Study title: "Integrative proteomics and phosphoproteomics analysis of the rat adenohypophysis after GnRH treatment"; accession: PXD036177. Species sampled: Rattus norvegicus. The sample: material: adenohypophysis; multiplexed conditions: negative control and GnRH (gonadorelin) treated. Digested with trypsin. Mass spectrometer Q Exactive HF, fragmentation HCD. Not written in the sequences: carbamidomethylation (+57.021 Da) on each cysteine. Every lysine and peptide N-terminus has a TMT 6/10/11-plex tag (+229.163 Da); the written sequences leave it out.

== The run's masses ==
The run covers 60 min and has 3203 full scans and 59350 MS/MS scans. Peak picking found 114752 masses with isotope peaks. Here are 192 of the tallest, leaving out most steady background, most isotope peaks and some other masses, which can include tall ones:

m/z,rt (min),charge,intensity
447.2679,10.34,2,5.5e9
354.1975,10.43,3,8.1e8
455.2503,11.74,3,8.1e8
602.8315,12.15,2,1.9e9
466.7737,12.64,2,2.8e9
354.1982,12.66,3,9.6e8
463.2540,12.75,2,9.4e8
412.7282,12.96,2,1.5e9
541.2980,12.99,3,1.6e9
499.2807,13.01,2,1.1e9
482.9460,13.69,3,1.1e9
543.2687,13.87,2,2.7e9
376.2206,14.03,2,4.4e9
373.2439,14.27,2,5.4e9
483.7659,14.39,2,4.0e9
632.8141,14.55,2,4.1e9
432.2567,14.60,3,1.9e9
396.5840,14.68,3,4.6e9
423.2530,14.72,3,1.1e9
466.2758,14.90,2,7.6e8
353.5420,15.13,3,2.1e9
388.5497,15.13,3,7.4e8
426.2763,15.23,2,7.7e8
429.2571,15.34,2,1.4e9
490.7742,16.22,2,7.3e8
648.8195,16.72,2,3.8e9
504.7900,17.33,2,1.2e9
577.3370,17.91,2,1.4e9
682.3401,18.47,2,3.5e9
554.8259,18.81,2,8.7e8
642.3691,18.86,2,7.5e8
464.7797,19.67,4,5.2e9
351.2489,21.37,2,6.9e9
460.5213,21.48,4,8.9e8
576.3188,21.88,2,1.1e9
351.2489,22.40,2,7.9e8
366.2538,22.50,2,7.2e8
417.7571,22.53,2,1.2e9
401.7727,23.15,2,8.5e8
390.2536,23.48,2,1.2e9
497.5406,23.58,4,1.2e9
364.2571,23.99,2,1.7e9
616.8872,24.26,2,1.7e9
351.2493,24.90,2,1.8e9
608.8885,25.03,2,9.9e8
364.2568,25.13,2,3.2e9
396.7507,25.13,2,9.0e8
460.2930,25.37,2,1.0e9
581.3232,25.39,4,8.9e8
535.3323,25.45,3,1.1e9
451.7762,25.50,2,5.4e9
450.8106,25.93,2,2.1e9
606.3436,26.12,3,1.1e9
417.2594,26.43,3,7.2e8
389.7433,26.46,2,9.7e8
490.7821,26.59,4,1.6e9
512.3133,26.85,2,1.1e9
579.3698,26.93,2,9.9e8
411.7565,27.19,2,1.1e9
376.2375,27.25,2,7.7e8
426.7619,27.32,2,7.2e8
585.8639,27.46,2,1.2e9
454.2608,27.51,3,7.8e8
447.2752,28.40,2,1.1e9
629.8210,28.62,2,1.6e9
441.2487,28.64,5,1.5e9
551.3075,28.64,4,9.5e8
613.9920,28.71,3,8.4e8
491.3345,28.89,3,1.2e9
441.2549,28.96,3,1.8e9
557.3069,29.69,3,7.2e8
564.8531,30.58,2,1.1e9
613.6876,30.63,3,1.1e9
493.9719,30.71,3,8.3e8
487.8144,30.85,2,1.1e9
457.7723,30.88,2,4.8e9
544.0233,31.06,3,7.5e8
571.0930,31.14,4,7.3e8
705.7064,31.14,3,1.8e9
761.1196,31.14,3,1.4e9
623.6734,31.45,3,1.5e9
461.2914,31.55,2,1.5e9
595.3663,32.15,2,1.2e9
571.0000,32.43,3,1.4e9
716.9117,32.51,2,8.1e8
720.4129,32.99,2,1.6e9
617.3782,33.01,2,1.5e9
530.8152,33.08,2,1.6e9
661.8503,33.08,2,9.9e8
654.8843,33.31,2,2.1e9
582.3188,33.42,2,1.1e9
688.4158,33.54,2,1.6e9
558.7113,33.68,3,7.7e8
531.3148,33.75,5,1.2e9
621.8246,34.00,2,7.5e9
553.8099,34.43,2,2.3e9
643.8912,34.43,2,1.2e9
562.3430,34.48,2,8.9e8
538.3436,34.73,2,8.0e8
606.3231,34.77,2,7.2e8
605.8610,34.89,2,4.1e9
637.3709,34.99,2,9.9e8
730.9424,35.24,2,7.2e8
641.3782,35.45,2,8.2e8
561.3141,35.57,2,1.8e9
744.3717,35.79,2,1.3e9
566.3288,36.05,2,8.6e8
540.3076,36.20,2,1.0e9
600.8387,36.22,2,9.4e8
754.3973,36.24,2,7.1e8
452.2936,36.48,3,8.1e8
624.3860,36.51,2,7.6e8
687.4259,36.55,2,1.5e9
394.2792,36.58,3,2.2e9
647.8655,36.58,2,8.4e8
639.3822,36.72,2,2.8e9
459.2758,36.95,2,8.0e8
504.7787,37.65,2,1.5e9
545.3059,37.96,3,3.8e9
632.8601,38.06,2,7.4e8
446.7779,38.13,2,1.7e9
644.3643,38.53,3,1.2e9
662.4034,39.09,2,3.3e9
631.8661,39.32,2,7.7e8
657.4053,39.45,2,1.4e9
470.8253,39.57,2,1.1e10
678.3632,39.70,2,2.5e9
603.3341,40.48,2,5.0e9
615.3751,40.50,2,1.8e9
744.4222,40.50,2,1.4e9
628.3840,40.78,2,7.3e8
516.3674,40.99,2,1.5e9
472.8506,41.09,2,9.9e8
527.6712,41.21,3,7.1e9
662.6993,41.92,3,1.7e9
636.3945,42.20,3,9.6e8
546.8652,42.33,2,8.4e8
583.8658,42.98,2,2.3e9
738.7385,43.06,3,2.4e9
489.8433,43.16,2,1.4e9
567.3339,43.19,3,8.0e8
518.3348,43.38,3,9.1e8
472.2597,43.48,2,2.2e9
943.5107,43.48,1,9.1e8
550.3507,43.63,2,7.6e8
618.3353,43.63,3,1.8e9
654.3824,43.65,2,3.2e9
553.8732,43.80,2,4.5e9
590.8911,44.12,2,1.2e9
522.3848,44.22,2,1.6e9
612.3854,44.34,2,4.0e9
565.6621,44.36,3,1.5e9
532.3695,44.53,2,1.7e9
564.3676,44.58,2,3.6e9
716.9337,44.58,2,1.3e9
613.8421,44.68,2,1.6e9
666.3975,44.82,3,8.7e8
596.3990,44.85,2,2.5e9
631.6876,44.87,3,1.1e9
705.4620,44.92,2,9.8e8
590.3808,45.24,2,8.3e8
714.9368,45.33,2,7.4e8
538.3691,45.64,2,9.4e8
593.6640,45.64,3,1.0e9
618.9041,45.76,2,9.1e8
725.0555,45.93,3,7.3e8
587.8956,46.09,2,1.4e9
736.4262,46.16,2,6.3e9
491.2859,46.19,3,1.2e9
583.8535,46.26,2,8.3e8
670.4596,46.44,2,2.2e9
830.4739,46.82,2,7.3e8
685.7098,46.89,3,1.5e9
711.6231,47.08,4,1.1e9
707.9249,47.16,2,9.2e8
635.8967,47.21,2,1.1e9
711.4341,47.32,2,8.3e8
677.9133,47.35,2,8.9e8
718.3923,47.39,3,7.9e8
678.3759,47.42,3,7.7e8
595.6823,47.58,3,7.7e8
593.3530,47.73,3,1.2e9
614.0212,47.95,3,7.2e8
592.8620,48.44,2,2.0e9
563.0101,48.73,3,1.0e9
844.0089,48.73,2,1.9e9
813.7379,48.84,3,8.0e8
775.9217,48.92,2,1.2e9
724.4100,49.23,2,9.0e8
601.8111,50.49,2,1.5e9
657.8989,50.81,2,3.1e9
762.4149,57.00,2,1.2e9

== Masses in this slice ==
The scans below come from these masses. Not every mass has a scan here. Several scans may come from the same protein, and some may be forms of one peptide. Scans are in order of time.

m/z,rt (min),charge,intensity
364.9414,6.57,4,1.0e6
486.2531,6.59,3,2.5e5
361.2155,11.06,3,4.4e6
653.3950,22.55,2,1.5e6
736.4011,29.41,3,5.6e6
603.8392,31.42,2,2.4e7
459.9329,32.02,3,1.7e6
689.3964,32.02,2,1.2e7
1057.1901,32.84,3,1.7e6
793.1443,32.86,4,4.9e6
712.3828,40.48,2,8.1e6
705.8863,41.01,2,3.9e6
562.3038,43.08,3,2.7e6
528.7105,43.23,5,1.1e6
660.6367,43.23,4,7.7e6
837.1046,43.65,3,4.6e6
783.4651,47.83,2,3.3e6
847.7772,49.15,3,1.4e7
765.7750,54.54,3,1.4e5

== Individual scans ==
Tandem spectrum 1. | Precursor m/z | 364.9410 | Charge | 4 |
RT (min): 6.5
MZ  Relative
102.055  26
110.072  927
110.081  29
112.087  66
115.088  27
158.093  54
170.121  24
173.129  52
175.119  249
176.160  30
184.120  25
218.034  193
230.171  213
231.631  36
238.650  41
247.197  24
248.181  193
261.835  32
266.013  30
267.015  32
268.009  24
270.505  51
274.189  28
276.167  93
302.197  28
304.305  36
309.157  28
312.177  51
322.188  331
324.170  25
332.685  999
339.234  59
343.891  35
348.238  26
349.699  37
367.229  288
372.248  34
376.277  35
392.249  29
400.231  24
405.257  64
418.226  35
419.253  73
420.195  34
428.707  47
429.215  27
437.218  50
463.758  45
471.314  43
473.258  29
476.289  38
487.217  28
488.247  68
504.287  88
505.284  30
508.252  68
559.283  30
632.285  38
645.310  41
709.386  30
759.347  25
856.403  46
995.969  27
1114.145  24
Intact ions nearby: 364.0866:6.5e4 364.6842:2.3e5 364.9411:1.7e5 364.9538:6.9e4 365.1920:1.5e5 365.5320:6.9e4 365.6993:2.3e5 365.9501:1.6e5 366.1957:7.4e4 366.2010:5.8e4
Peak assignments: 175.119 is y1 +R, 322.188 is y2 +F, 437.218 is y3 +D, 508.252 is y4 +A, 645.310 is y5 +H, 759.347 is y6 +N, 856.403 is y7 +P, 428.707 is y7^2, 367.229 is b1 +H, 184.120 is b1^2, 504.287 is b2 +H, 349.699 is b4^2 +PP, 158.093 is y1-NH3, 559.283 is b8-H2O^2, 339.234 is a1, 476.289 is a2, 309.157 is internal PPN, 110.072 is immonium H, 112.087 is immonium R-NH3, 230.171 is cleaved tag
Sequence: HHPPNHADFR
Certainty: 99%
From: FERM, ARHGEF and pleckstrin domain-containing protein 1 (Farp1, F1LYQ8)

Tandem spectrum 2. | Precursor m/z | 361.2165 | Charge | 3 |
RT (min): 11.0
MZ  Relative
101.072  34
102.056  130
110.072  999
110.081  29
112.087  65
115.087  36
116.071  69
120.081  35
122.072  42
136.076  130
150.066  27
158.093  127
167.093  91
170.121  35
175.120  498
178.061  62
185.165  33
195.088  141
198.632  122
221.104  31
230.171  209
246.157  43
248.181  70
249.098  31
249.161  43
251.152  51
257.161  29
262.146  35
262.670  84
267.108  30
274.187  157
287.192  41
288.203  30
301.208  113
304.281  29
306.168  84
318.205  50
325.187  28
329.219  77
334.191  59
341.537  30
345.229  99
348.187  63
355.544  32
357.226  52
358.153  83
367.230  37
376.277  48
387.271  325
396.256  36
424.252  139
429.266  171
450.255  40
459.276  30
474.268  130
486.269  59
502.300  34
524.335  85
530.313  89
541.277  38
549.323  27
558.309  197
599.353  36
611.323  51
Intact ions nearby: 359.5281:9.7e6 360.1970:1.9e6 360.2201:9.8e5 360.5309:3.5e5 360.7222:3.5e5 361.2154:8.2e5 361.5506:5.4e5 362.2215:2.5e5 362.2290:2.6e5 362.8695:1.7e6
Peak assignments: 175.120 is y1 +R, 274.187 is y2 +V, 387.271 is y3 +L, 524.335 is y4 +H, 262.670 is y4^2, 301.208 is b1 +A, 429.266 is b2 +Q, 558.309 is b3 +E, 348.187 is b4^2 +H, 158.093 is y1-NH3, 257.161 is y2-NH3, 541.277 is b3-NH3, 530.313 is a3, 355.544 is p-NH3^3, 249.098 is internal EH-H2O, 251.152 is internal HL, 267.108 is internal EH, 101.072 is immonium Q, 102.056 is immonium E, 110.072 is immonium H, 112.087 is immonium R-NH3, 230.171 is cleaved tag
Sequence: AQEHLVR
Certainty: 99%
From: Leukocyte receptor cluster member 9 (Leng9, A0A8I5ZW03)

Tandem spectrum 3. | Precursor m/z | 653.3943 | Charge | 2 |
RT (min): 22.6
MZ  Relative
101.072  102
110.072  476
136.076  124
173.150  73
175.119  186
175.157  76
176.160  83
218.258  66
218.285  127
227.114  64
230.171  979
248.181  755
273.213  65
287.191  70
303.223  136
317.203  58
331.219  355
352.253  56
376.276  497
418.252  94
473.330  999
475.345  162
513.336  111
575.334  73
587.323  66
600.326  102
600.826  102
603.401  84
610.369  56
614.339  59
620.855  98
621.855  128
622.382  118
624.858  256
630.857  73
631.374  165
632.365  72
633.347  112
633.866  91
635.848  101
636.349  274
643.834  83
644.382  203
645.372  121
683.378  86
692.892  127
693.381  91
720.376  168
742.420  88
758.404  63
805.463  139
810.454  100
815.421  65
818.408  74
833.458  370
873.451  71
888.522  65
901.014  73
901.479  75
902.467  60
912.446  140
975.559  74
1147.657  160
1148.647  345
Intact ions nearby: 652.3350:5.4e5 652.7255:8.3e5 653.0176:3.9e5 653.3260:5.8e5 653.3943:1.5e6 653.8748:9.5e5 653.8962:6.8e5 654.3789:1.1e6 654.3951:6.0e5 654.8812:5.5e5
Peak assignments: 376.276 is y1 +K, 473.330 is y2 +P, 975.559 is y8, 331.219 is b1 +T, 418.252 is b2 +S, 720.376 is b6, 833.458 is b7 +I, 303.223 is a1, 805.463 is a7, 644.382 is p-H2O^2, 230.171 is cleaved tag
Sequence: TSGSTGIPK
Certainty: 98%
From: Fatty acid CoA ligase Acsl3 (Acsl3, Q63151)

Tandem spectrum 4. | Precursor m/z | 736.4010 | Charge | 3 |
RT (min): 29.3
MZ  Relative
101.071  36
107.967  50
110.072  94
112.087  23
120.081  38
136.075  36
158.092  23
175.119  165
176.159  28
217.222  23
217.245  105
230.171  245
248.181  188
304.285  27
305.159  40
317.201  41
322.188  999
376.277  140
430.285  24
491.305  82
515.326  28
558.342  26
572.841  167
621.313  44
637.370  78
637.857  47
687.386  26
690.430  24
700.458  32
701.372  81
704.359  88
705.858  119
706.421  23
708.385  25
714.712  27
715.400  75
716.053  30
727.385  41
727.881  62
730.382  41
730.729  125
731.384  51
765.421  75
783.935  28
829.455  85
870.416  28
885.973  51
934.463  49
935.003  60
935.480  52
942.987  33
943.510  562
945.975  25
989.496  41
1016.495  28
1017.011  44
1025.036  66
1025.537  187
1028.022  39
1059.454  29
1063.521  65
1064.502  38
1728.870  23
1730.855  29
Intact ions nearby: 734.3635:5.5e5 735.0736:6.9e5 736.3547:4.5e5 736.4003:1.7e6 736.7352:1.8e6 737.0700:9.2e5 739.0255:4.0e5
Peak assignments: 175.119 is y1 +R, 322.188 is y2 +F, 934.463 is y7, 1063.521 is y8 +E, 317.201 is b1 +S, 430.285 is b2 +L, 558.342 is b3 +Q, 515.326 is b5^2 +NK, 572.841 is b6^2 +D, 637.370 is b7^2 +E, 765.421 is b9^2 +QQ, 829.455 is b10^2 +Q, 943.510 is b12^2 +LD, 158.092 is y1-NH3, 305.159 is y2-NH3, 935.003 is b12-NH3^2, 730.382 is p-H2O^3, 730.729 is p-NH3^3, 101.071 is immonium Q, 112.087 is immonium R-NH3, 120.081 is immonium F, 230.171 is cleaved tag
Sequence: SLQNKDEQQQLDFR
Certainty: 99%
From: Inactive tyrosine-protein kinase 7 (Ptk7, A0A8I6ALM9)

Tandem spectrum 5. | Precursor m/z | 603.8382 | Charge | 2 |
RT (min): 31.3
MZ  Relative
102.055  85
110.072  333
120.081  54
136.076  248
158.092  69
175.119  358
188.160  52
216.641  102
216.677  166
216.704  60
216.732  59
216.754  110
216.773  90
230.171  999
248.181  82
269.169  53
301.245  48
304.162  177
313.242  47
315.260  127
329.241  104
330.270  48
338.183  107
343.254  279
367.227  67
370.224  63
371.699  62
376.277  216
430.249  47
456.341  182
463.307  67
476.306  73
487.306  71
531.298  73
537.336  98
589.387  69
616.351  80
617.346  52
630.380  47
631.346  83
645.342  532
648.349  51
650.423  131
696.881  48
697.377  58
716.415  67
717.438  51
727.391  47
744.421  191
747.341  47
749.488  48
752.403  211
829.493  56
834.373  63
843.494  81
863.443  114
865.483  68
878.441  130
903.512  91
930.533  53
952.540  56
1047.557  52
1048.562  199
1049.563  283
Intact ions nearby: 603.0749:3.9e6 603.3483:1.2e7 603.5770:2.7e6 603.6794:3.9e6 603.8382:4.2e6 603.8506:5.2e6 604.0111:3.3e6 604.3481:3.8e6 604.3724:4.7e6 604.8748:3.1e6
Peak assignments: 175.119 is y1 +R, 304.162 is y2 +E, 878.441 is y8, 329.241 is b1 +V, 476.306 is b2 +F, 589.387 is b3 +I, 717.438 is b5 +AG, 903.512 is b7 +GE, 158.092 is y1-NH3, 301.245 is a1, 102.055 is immonium E, 120.081 is immonium F, 230.171 is cleaved tag
Sequence: VFIAGGEER
Certainty: 99%
From: Inactive tyrosine-protein kinase 7 (Ptk7, A0A8I6ALM9)

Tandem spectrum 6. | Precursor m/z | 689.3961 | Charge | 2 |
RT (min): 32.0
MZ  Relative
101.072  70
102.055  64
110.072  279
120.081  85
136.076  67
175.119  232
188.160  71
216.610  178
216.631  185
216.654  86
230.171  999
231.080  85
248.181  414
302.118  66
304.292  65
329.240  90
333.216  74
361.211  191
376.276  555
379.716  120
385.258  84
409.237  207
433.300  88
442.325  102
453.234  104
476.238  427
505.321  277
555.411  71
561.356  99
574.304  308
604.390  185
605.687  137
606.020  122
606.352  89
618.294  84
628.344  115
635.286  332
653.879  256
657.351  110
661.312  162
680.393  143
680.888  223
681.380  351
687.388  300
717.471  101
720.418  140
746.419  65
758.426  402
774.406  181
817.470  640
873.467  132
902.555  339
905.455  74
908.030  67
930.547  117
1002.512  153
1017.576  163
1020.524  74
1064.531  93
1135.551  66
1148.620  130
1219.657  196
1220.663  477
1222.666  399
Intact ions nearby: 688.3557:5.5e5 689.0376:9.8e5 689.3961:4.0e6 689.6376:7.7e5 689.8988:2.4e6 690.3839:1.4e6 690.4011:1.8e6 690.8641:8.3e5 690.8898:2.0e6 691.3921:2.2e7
Peak assignments: 376.276 is y1 +K, 505.321 is y2 +E, 604.390 is y3 +V, 717.471 is y4 +L, 902.555 is y6 +GQ, 1017.576 is y7 +D, 361.211 is b1 +M, 476.238 is b2 +D, 661.312 is b4 +GQ, 774.406 is b5 +L, 873.467 is b6 +V, 1002.512 is b7 +E, 333.216 is a1, 680.393 is p-H2O^2, 680.888 is p-NH3^2, 101.072 is immonium Q, 102.055 is immonium E, 230.171 is cleaved tag
Sequence: MDGQLVEK
Certainty: 99%
From: Multiple inositol polyphosphate phosphatase 1 (Minpp1, O35217) (or a close relative)
Likely co-fragmented peptide: AASDIAM(+15.99)TELPPTHPIR (3+), giving 175.119 is y1, 385.258 is y3, 574.304 is b4, 687.388 is b5, 720.418 is y6, 758.426 is b6, 817.470 is y7, 905.455 is b7, 930.547 is y8, 1135.551 is b9

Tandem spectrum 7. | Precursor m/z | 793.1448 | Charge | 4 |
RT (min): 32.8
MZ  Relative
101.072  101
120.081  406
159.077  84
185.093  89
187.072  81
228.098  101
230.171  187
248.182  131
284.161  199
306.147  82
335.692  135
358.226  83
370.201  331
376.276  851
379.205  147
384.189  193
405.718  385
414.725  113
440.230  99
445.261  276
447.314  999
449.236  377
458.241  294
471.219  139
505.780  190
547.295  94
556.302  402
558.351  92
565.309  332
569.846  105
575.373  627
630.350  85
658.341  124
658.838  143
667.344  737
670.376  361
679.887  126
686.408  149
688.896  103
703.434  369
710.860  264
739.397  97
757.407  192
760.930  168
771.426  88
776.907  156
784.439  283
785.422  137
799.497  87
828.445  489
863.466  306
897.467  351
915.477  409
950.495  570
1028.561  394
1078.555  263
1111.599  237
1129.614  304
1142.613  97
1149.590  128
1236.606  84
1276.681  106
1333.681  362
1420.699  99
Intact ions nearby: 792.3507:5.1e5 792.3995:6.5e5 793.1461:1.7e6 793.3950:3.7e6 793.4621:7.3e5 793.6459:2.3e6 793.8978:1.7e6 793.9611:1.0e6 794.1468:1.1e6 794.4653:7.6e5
Peak assignments: 376.276 is y1 +K, 447.314 is y2 +A, 575.373 is y3 +Q, 703.434 is y4 +Q, 863.466 is y5 +C, 950.495 is y6 +S, 1078.555 is y7 +Q, 1149.590 is y8 +A, 667.344 is y10^2 +PS, 1420.699 is y11 +S, 710.860 is y11^2, 358.226 is b1 +Q, 445.261 is b2 +S, 670.376 is b4 +PQ, 757.407 is b5 +S, 828.445 is b6 +A, 915.477 is b7 +S, 1028.561 is b8 +L, 1129.614 is b9 +T, 1276.681 is b10 +F, 558.351 is y3-NH3, 686.408 is y4-NH3, 658.341 is y10-H2O^2, 658.838 is y10-NH3^2, 739.397 is b5-H2O, 897.467 is b7-H2O, 1111.599 is b9-H2O, 159.077 is internal SA, 185.093 is internal SP, 187.072 is internal GE, 306.147 is internal TFG, 384.189 is internal PQSA, 471.219 is internal PQSAS, 101.072 is immonium Q, 120.081 is immonium F, 230.171 is cleaved tag
Sequence: QSPQSASLTFGEGTESPSAQSCQQAK
Certainty: 99%
From: FERM, ARHGEF and pleckstrin domain-containing protein 1 (Farp1, F1LYQ8)

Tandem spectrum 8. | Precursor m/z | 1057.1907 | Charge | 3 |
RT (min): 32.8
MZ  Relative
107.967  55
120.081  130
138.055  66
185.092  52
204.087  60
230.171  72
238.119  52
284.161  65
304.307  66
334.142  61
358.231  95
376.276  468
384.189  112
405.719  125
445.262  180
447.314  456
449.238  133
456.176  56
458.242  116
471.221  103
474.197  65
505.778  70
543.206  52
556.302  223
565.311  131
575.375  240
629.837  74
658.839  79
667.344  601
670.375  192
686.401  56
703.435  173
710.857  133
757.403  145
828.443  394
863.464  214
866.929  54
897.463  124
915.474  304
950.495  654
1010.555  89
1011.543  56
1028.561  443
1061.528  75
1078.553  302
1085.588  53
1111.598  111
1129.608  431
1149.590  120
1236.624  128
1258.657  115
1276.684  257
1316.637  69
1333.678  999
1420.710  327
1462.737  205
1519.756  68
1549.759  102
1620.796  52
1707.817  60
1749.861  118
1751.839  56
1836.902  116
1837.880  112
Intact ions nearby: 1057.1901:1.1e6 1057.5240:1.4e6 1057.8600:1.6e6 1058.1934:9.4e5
Same neutral mass as scan 7, in a different charge state and at about the same time. Recurring here: that scan's y4, y5, y6, y7, y8, y10^2, y11 and y11^2.
Peak assignments: 376.276 is y1 +K, 447.314 is y2 +A, 575.375 is y3 +Q, 703.435 is y4 +Q, 863.464 is y5 +C, 950.495 is y6 +S, 1078.553 is y7 +Q, 1149.590 is y8 +A, 1236.624 is y9 +S, 667.344 is y10^2 +P, 1420.710 is y11 +S, 710.857 is y11^2, 1549.759 is y12 +E, 1707.817 is y14 +GT, 358.231 is b1 +Q, 445.262 is b2 +S, 670.375 is b4 +PQ, 757.403 is b5 +S, 828.443 is b6 +A, 915.474 is b7 +S, 1028.561 is b8 +L, 1129.608 is b9 +T, 1276.684 is b10 +F, 1333.678 is b11 +G, 1462.737 is b12 +E, 1519.756 is b13 +G, 1620.796 is b14 +T, 1749.861 is b15 +E, 1836.902 is b16 +S, 686.401 is y4-NH3, 1061.528 is y7-NH3, 1316.637 is y10-NH3, 658.839 is y10-NH3^2, 897.463 is b7-H2O, 1010.555 is b8-H2O, 1011.543 is b8-NH3, 1111.598 is b9-H2O, 1258.657 is b10-H2O, 185.092 is internal SP, 334.142 is internal FGE, 384.189 is internal PQSA, 449.238 is internal SLTF, 471.221 is internal PQSAS, 120.081 is immonium F, 230.171 is cleaved tag
Sequence: QSPQSASLTFGEGTESPSAQSCQQAK
Certainty: 99%
From: FERM, ARHGEF and pleckstrin domain-containing protein 1 (Farp1, F1LYQ8)

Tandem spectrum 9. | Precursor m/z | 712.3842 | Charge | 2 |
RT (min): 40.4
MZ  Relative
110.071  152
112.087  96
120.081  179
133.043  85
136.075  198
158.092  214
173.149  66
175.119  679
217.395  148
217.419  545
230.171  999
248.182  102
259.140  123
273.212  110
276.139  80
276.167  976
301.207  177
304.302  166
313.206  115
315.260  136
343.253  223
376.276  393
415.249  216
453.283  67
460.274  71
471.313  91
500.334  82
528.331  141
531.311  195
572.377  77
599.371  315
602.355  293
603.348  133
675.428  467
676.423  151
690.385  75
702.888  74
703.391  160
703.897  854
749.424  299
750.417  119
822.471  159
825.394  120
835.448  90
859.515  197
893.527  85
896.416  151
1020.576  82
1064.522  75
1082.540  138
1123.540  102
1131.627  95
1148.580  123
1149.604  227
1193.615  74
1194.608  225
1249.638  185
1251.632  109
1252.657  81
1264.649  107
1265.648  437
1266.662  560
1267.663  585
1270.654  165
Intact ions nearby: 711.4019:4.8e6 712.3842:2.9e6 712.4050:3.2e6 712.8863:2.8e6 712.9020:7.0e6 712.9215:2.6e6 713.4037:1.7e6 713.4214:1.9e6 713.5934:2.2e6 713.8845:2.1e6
Peak assignments: 175.119 is y1 +R, 276.167 is y2 +T, 825.394 is y6, 896.416 is y7 +A, 1123.540 is y9 +NI, 301.207 is b1 +A, 415.249 is b2 +N, 528.331 is b3 +I, 599.371 is b4 +A, 859.515 is b6 +IF, 1148.580 is b8 +CE, 1249.638 is b9 +T, 158.092 is y1-NH3, 259.140 is y2-NH3, 273.212 is a1, 500.334 is a3, 112.087 is immonium R-NH3, 120.081 is immonium F, 133.043 is immonium C(cam), 230.171 is cleaved tag
Sequence: ANIAIFCETR
Certainty: 99%
From: Fatty acid CoA ligase Acsl3 (Acsl3, Q63151)

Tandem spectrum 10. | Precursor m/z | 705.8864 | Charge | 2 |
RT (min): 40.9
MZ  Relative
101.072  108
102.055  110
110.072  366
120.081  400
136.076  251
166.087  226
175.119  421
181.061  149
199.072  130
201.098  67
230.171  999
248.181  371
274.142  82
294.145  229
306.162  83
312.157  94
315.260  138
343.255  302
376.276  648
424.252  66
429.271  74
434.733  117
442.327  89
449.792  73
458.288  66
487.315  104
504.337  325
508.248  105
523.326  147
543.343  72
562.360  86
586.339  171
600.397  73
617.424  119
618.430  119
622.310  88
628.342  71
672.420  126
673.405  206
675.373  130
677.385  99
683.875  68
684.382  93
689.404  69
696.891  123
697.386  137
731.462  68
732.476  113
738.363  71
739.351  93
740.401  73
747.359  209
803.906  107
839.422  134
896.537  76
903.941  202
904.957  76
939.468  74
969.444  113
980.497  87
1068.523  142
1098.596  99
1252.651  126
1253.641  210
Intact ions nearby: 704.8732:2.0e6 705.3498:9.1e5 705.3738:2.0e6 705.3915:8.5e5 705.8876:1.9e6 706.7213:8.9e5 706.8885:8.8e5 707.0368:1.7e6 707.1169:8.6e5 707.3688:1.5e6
Peak assignments: 175.119 is y1 +R, 739.351 is y6, 969.444 is y8 +TE, 1068.523 is y9 +V, 343.255 is b1 +L, 442.327 is b2 +V, 672.420 is b4 +TE, 315.260 is a1, 696.891 is p-H2O^2, 101.072 is immonium Q, 102.055 is immonium E, 120.081 is immonium F, 230.171 is cleaved tag, 697.386 is p-H2O^2+i
Sequence: LVTEMGQTFR
Certainty: 90%
From: Cytochrome P450 4F5 (Cyp4f5, P51870)

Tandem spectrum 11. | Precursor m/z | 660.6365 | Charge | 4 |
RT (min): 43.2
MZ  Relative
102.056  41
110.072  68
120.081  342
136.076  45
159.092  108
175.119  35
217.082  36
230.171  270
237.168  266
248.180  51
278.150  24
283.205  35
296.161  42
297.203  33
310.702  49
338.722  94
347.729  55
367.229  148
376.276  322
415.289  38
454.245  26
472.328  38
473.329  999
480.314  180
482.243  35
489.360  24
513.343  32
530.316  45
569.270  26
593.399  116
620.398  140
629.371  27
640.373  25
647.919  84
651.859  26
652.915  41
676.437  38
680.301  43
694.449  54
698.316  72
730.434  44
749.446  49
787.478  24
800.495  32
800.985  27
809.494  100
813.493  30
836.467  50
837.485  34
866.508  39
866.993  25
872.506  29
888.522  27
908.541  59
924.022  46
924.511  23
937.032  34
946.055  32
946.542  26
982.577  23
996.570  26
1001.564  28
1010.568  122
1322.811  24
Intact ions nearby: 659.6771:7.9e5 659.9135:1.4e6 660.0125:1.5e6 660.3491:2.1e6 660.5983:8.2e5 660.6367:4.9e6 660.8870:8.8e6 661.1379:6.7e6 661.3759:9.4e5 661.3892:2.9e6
Peak assignments: 376.276 is y1 +K, 473.329 is y2 +P, 237.168 is y2^2, 620.398 is y3 +F, 310.702 is y3^2, 749.446 is y4 +E, 836.467 is y5 +S, 866.508 is y11^2, 924.022 is y12^2 +D, 367.229 is b1 +H, 480.314 is b2 +I, 593.399 is b3 +I, 297.203 is b3^2, 694.449 is b4 +T, 347.729 is b4^2, 908.541 is b6 +VD, 1322.811 is b8 +GK, 809.494 is b11^2 +PPT, 946.055 is b13^2 +WS, 1010.568 is b14^2 +E, 676.437 is b4-H2O, 338.722 is b4-H2O^2, 652.915 is b8-H2O^2, 800.495 is b11-H2O^2, 800.985 is b11-NH3^2, 937.032 is b13-H2O^2, 1001.564 is b14-H2O^2, 217.082 is internal SE, 278.150 is internal PPT-H2O, 296.161 is internal PPT, 415.289 is internal GK, 482.243 is internal PPTW, 530.316 is internal DGK, 569.270 is internal PPTWS, 698.316 is internal PPTWSE, 102.056 is immonium E, 110.072 is immonium H, 120.081 is immonium F, 159.092 is immonium W, 230.171 is cleaved tag
Sequence: HIITVDGKPPTWSEFPK
Certainty: 99%
From: Fatty acid CoA ligase Acsl3 (Acsl3, Q63151)

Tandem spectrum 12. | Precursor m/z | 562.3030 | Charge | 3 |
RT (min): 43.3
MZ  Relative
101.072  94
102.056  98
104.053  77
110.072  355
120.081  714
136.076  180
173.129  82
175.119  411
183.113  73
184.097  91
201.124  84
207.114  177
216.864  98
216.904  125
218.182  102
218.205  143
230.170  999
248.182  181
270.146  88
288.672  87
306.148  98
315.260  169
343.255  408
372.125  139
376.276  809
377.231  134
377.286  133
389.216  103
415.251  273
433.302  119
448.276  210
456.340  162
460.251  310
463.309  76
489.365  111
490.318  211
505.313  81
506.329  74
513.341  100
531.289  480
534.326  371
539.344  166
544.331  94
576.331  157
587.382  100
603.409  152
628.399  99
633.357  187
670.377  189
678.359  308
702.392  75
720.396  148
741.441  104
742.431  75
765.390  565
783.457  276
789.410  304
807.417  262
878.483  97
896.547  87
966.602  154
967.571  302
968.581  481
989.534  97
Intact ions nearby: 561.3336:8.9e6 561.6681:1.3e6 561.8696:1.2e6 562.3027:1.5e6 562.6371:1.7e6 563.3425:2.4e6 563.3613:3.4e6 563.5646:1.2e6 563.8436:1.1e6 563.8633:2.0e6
Peak assignments: 175.119 is y1 +R, 389.216 is y3 +VD, 460.251 is y4 +A, 531.289 is y5 +A, 678.359 is y6 +F, 765.390 is y7 +S, 878.483 is y8 +L, 448.276 is b2 +FA, 576.331 is b3 +Q, 633.357 is b4 +G, 720.396 is b5 +S, 807.417 is b6 +S, 789.410 is b6-H2O, 989.534 is b8-H2O, 101.072 is immonium Q, 120.081 is immonium F, 230.170 is cleaved tag
Sequence: FAQGSSLSFAAVDR
Certainty: 99%
From: Inactive tyrosine-protein kinase 7 (Ptk7, A0A8I6ALM9)

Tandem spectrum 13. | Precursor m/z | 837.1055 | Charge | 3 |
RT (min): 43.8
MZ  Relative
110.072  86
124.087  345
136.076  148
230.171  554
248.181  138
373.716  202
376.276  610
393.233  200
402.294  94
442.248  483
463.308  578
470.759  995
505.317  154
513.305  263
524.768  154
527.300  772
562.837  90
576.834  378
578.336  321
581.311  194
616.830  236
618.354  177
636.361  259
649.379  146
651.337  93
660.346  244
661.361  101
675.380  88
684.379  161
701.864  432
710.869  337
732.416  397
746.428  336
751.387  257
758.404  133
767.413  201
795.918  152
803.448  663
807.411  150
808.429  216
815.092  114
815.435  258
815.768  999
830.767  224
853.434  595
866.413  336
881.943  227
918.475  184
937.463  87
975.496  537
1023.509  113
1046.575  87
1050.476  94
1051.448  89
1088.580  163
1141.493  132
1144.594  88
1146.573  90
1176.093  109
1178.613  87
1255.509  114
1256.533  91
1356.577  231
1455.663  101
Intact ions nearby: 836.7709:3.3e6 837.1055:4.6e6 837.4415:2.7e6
Peak assignments: 376.276 is y1 +K, 463.308 is y2 +S, 578.336 is y3 +D, 649.379 is y4 +A, 746.428 is y5 +P, 373.716 is y5^2, 803.448 is y6 +G, 918.475 is y7 +D, 975.496 is y8 +G, 1088.580 is y9 +L, 524.768 is b7^2, 581.311 is b8^2 +I, 616.830 is b9^2 +A, 660.346 is b10^2 +S, 710.869 is b11^2 +T, 767.413 is b12^2 +L, 795.918 is b13^2 +G, 853.434 is b14^2 +D, 881.943 is b15^2 +G, 1023.509 is b18^2 +PAD, 815.435 is b5-NH3, 1144.594 is b8-NH3, 651.337 is b10-H2O^2, 701.864 is b11-H2O^2, 758.404 is b12-H2O^2, 830.767 is p-H2O^3, 230.171 is cleaved tag
Sequence: DRPSFSEIASTLGDGPADSK isolated at M+1
Certainty: 99%
From: Inactive tyrosine-protein kinase 7 (Ptk7, A0A8I6ALM9)

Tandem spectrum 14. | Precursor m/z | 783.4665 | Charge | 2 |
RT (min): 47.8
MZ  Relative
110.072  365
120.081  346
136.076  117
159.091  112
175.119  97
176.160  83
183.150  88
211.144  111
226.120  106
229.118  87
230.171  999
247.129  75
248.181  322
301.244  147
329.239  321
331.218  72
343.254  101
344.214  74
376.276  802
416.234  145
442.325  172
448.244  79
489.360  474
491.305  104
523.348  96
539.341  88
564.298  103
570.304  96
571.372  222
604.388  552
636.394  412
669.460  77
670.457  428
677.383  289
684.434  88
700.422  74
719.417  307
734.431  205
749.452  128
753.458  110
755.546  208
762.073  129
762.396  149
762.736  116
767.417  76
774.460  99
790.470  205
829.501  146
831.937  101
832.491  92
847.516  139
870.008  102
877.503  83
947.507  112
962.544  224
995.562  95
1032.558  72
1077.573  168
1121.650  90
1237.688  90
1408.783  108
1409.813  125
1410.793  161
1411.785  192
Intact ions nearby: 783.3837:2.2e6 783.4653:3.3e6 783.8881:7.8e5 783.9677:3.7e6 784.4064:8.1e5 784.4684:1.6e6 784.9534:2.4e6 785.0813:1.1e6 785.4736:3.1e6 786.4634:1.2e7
Peak assignments: 376.276 is y1 +K, 489.360 is y2 +L, 604.388 is y3 +D, 719.417 is y4 +N(+0.98), 832.491 is y5 +L, 995.562 is y6 +Y, 1237.688 is y8 +LE, 329.239 is b1 +V, 442.325 is b2 +L, 571.372 is b3 +E, 734.431 is b4 +Y, 847.516 is b5 +L, 962.544 is b6 +N(+0.98), 1077.573 is b7 +D, 829.501 is b5-H2O, 301.244 is a1, 774.460 is p-H2O^2, 136.076 is immonium Y, 230.171 is cleaved tag
Sequence: VLEYLN(+0.98)DLK
Certainty: 99%
From: Multiple inositol polyphosphate phosphatase 1 (Minpp1, O35217)

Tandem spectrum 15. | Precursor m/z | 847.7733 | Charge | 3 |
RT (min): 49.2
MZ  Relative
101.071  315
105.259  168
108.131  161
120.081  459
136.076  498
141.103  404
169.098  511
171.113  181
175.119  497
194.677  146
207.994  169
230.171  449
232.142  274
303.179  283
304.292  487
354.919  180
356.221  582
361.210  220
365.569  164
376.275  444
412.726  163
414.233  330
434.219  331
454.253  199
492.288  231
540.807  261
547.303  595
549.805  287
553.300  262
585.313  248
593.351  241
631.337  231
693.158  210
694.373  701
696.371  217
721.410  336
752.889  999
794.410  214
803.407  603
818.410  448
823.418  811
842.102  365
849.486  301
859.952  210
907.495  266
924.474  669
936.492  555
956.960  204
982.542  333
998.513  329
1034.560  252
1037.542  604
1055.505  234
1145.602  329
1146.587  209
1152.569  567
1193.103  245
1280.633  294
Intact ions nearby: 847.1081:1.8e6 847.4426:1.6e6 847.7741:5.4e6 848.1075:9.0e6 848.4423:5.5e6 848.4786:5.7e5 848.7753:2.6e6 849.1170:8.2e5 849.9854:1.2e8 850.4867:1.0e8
Peak assignments: 175.119 is y1 +R, 232.142 is y2 +G, 303.179 is y3 +A, 434.219 is y4 +M, 547.303 is y5 +L, 694.373 is y6 +F, 823.418 is y7 +E, 936.492 is y8 +L, 1037.542 is y9 +T, 1152.569 is y10 +D, 1280.633 is y11 +Q, 356.221 is b4^2, 549.805 is b8^2, 631.337 is b9^2 +Y, 752.889 is b11^2 +QD, 803.407 is b12^2 +T, 859.952 is b13^2 +L, 924.474 is b14^2 +E, 540.807 is b8-H2O^2, 794.410 is b12-H2O^2, 1146.587 is b18-H2O^2, 842.102 is p-NH3^3, 101.071 is immonium Q, 120.081 is immonium F, 136.076 is immonium Y, 230.171 is cleaved tag
Sequence: LRPDVNSSYQDTLEFLMAGR
Certainty: 99%
From: FERM, ARHGEF and pleckstrin domain-containing protein 1 (Farp1, F1LYQ8)

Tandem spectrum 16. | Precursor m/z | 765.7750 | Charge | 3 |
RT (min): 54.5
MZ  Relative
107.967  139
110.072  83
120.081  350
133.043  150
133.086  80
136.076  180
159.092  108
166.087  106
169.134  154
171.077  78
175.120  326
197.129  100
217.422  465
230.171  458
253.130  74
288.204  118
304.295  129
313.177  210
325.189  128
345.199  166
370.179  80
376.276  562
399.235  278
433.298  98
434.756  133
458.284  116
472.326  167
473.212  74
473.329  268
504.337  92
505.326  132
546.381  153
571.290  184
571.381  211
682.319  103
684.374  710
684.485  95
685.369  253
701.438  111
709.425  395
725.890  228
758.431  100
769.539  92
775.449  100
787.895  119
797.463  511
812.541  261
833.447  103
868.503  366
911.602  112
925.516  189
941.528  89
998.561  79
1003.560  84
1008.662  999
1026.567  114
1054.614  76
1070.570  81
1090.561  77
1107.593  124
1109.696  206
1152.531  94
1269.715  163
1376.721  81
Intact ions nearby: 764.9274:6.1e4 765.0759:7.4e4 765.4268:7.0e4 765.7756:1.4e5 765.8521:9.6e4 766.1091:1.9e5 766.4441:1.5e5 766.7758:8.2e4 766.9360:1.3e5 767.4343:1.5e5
Peak assignments: 175.120 is y1 +R, 288.204 is y2 +I, 472.326 is y4 +AL, 684.485 is y6 +LV, 812.541 is y7 +Q, 911.602 is y8 +V, 1008.662 is y9 +P, 1109.696 is y10 +T, 1269.715 is y11 +C, 345.199 is b1 +D, 571.290 is b3 +PE, 684.374 is b4 +L, 797.463 is b5 +L, 868.503 is b6 +A, 925.516 is b7 +G, 1026.567 is b8 +T, 325.189 is internal PVQ, 133.043 is immonium C(cam), 230.171 is cleaved tag
Sequence: DPELLAGTCTPVQLVALIR
Certainty: 99%
From: Multiple inositol polyphosphate phosphatase 1 (Minpp1, O35217)

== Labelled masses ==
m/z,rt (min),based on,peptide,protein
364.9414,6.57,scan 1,HHPPNHADFR,Farp1
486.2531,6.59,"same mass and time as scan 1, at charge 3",HHPPNHADFR,Farp1
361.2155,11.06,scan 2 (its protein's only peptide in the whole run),AQEHLVR,Leng9 (rests on one peptide)
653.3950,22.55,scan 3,TSGSTGIPK,Acsl3
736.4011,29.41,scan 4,SLQNKDEQQQLDFR,Ptk7
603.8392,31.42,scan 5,VFIAGGEER,Ptk7
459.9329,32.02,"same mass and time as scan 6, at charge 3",MDGQLVEK,Minpp1 (or a close relative)
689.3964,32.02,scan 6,MDGQLVEK,Minpp1 (or a close relative)
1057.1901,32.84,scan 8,QSPQSASLTFGEGTESPSAQSCQQAK,Farp1
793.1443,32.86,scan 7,QSPQSASLTFGEGTESPSAQSCQQAK,Farp1
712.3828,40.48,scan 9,ANIAIFCETR,Acsl3
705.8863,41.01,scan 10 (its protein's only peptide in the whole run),LVTEMGQTFR,Cyp4f5 (rests on one peptide)
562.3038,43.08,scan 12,FAQGSSLSFAAVDR,Ptk7
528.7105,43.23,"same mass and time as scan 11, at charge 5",HIITVDGKPPTWSEFPK,Acsl3
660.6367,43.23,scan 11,HIITVDGKPPTWSEFPK,Acsl3
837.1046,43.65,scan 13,DRPSFSEIASTLGDGPADSK isolated at M+1,Ptk7
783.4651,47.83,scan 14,VLEYLN(+0.98)DLK,Minpp1
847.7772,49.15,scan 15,LRPDVNSSYQDTLEFLMAGR,Farp1
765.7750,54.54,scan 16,DPELLAGTCTPVQLVALIR,Minpp1

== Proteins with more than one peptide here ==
- Scans 1, 7, 8 and 15: 3 peptides of FERM, ARHGEF and pleckstrin domain-containing protein 1 (Farp1, F1LYQ8). These scans cover residues 280-299, 388-413 and 706-715 of its 1049 residues.
- Scans 3, 9 and 11: 3 peptides of Fatty acid CoA ligase Acsl3 (Acsl3, Q63151). These scans cover residues 160-169, 233-249 and 287-295 of its 720 residues.
- Scans 4, 5, 12 and 13: 4 peptides of Inactive tyrosine-protein kinase 7 (Ptk7, A0A8I6ALM9). These scans cover residues 88-101, 341-349, 840-853 and 1059-1078 of its 1079 residues.
- Scans 6, 14 and 16: 3 peptides of Multiple inositol polyphosphate phosphatase 1 (Minpp1, O35217). These scans cover residues 70-88, 136-143 and 306-314 of its 481 residues. 1 of the peptides could also come from a close relative.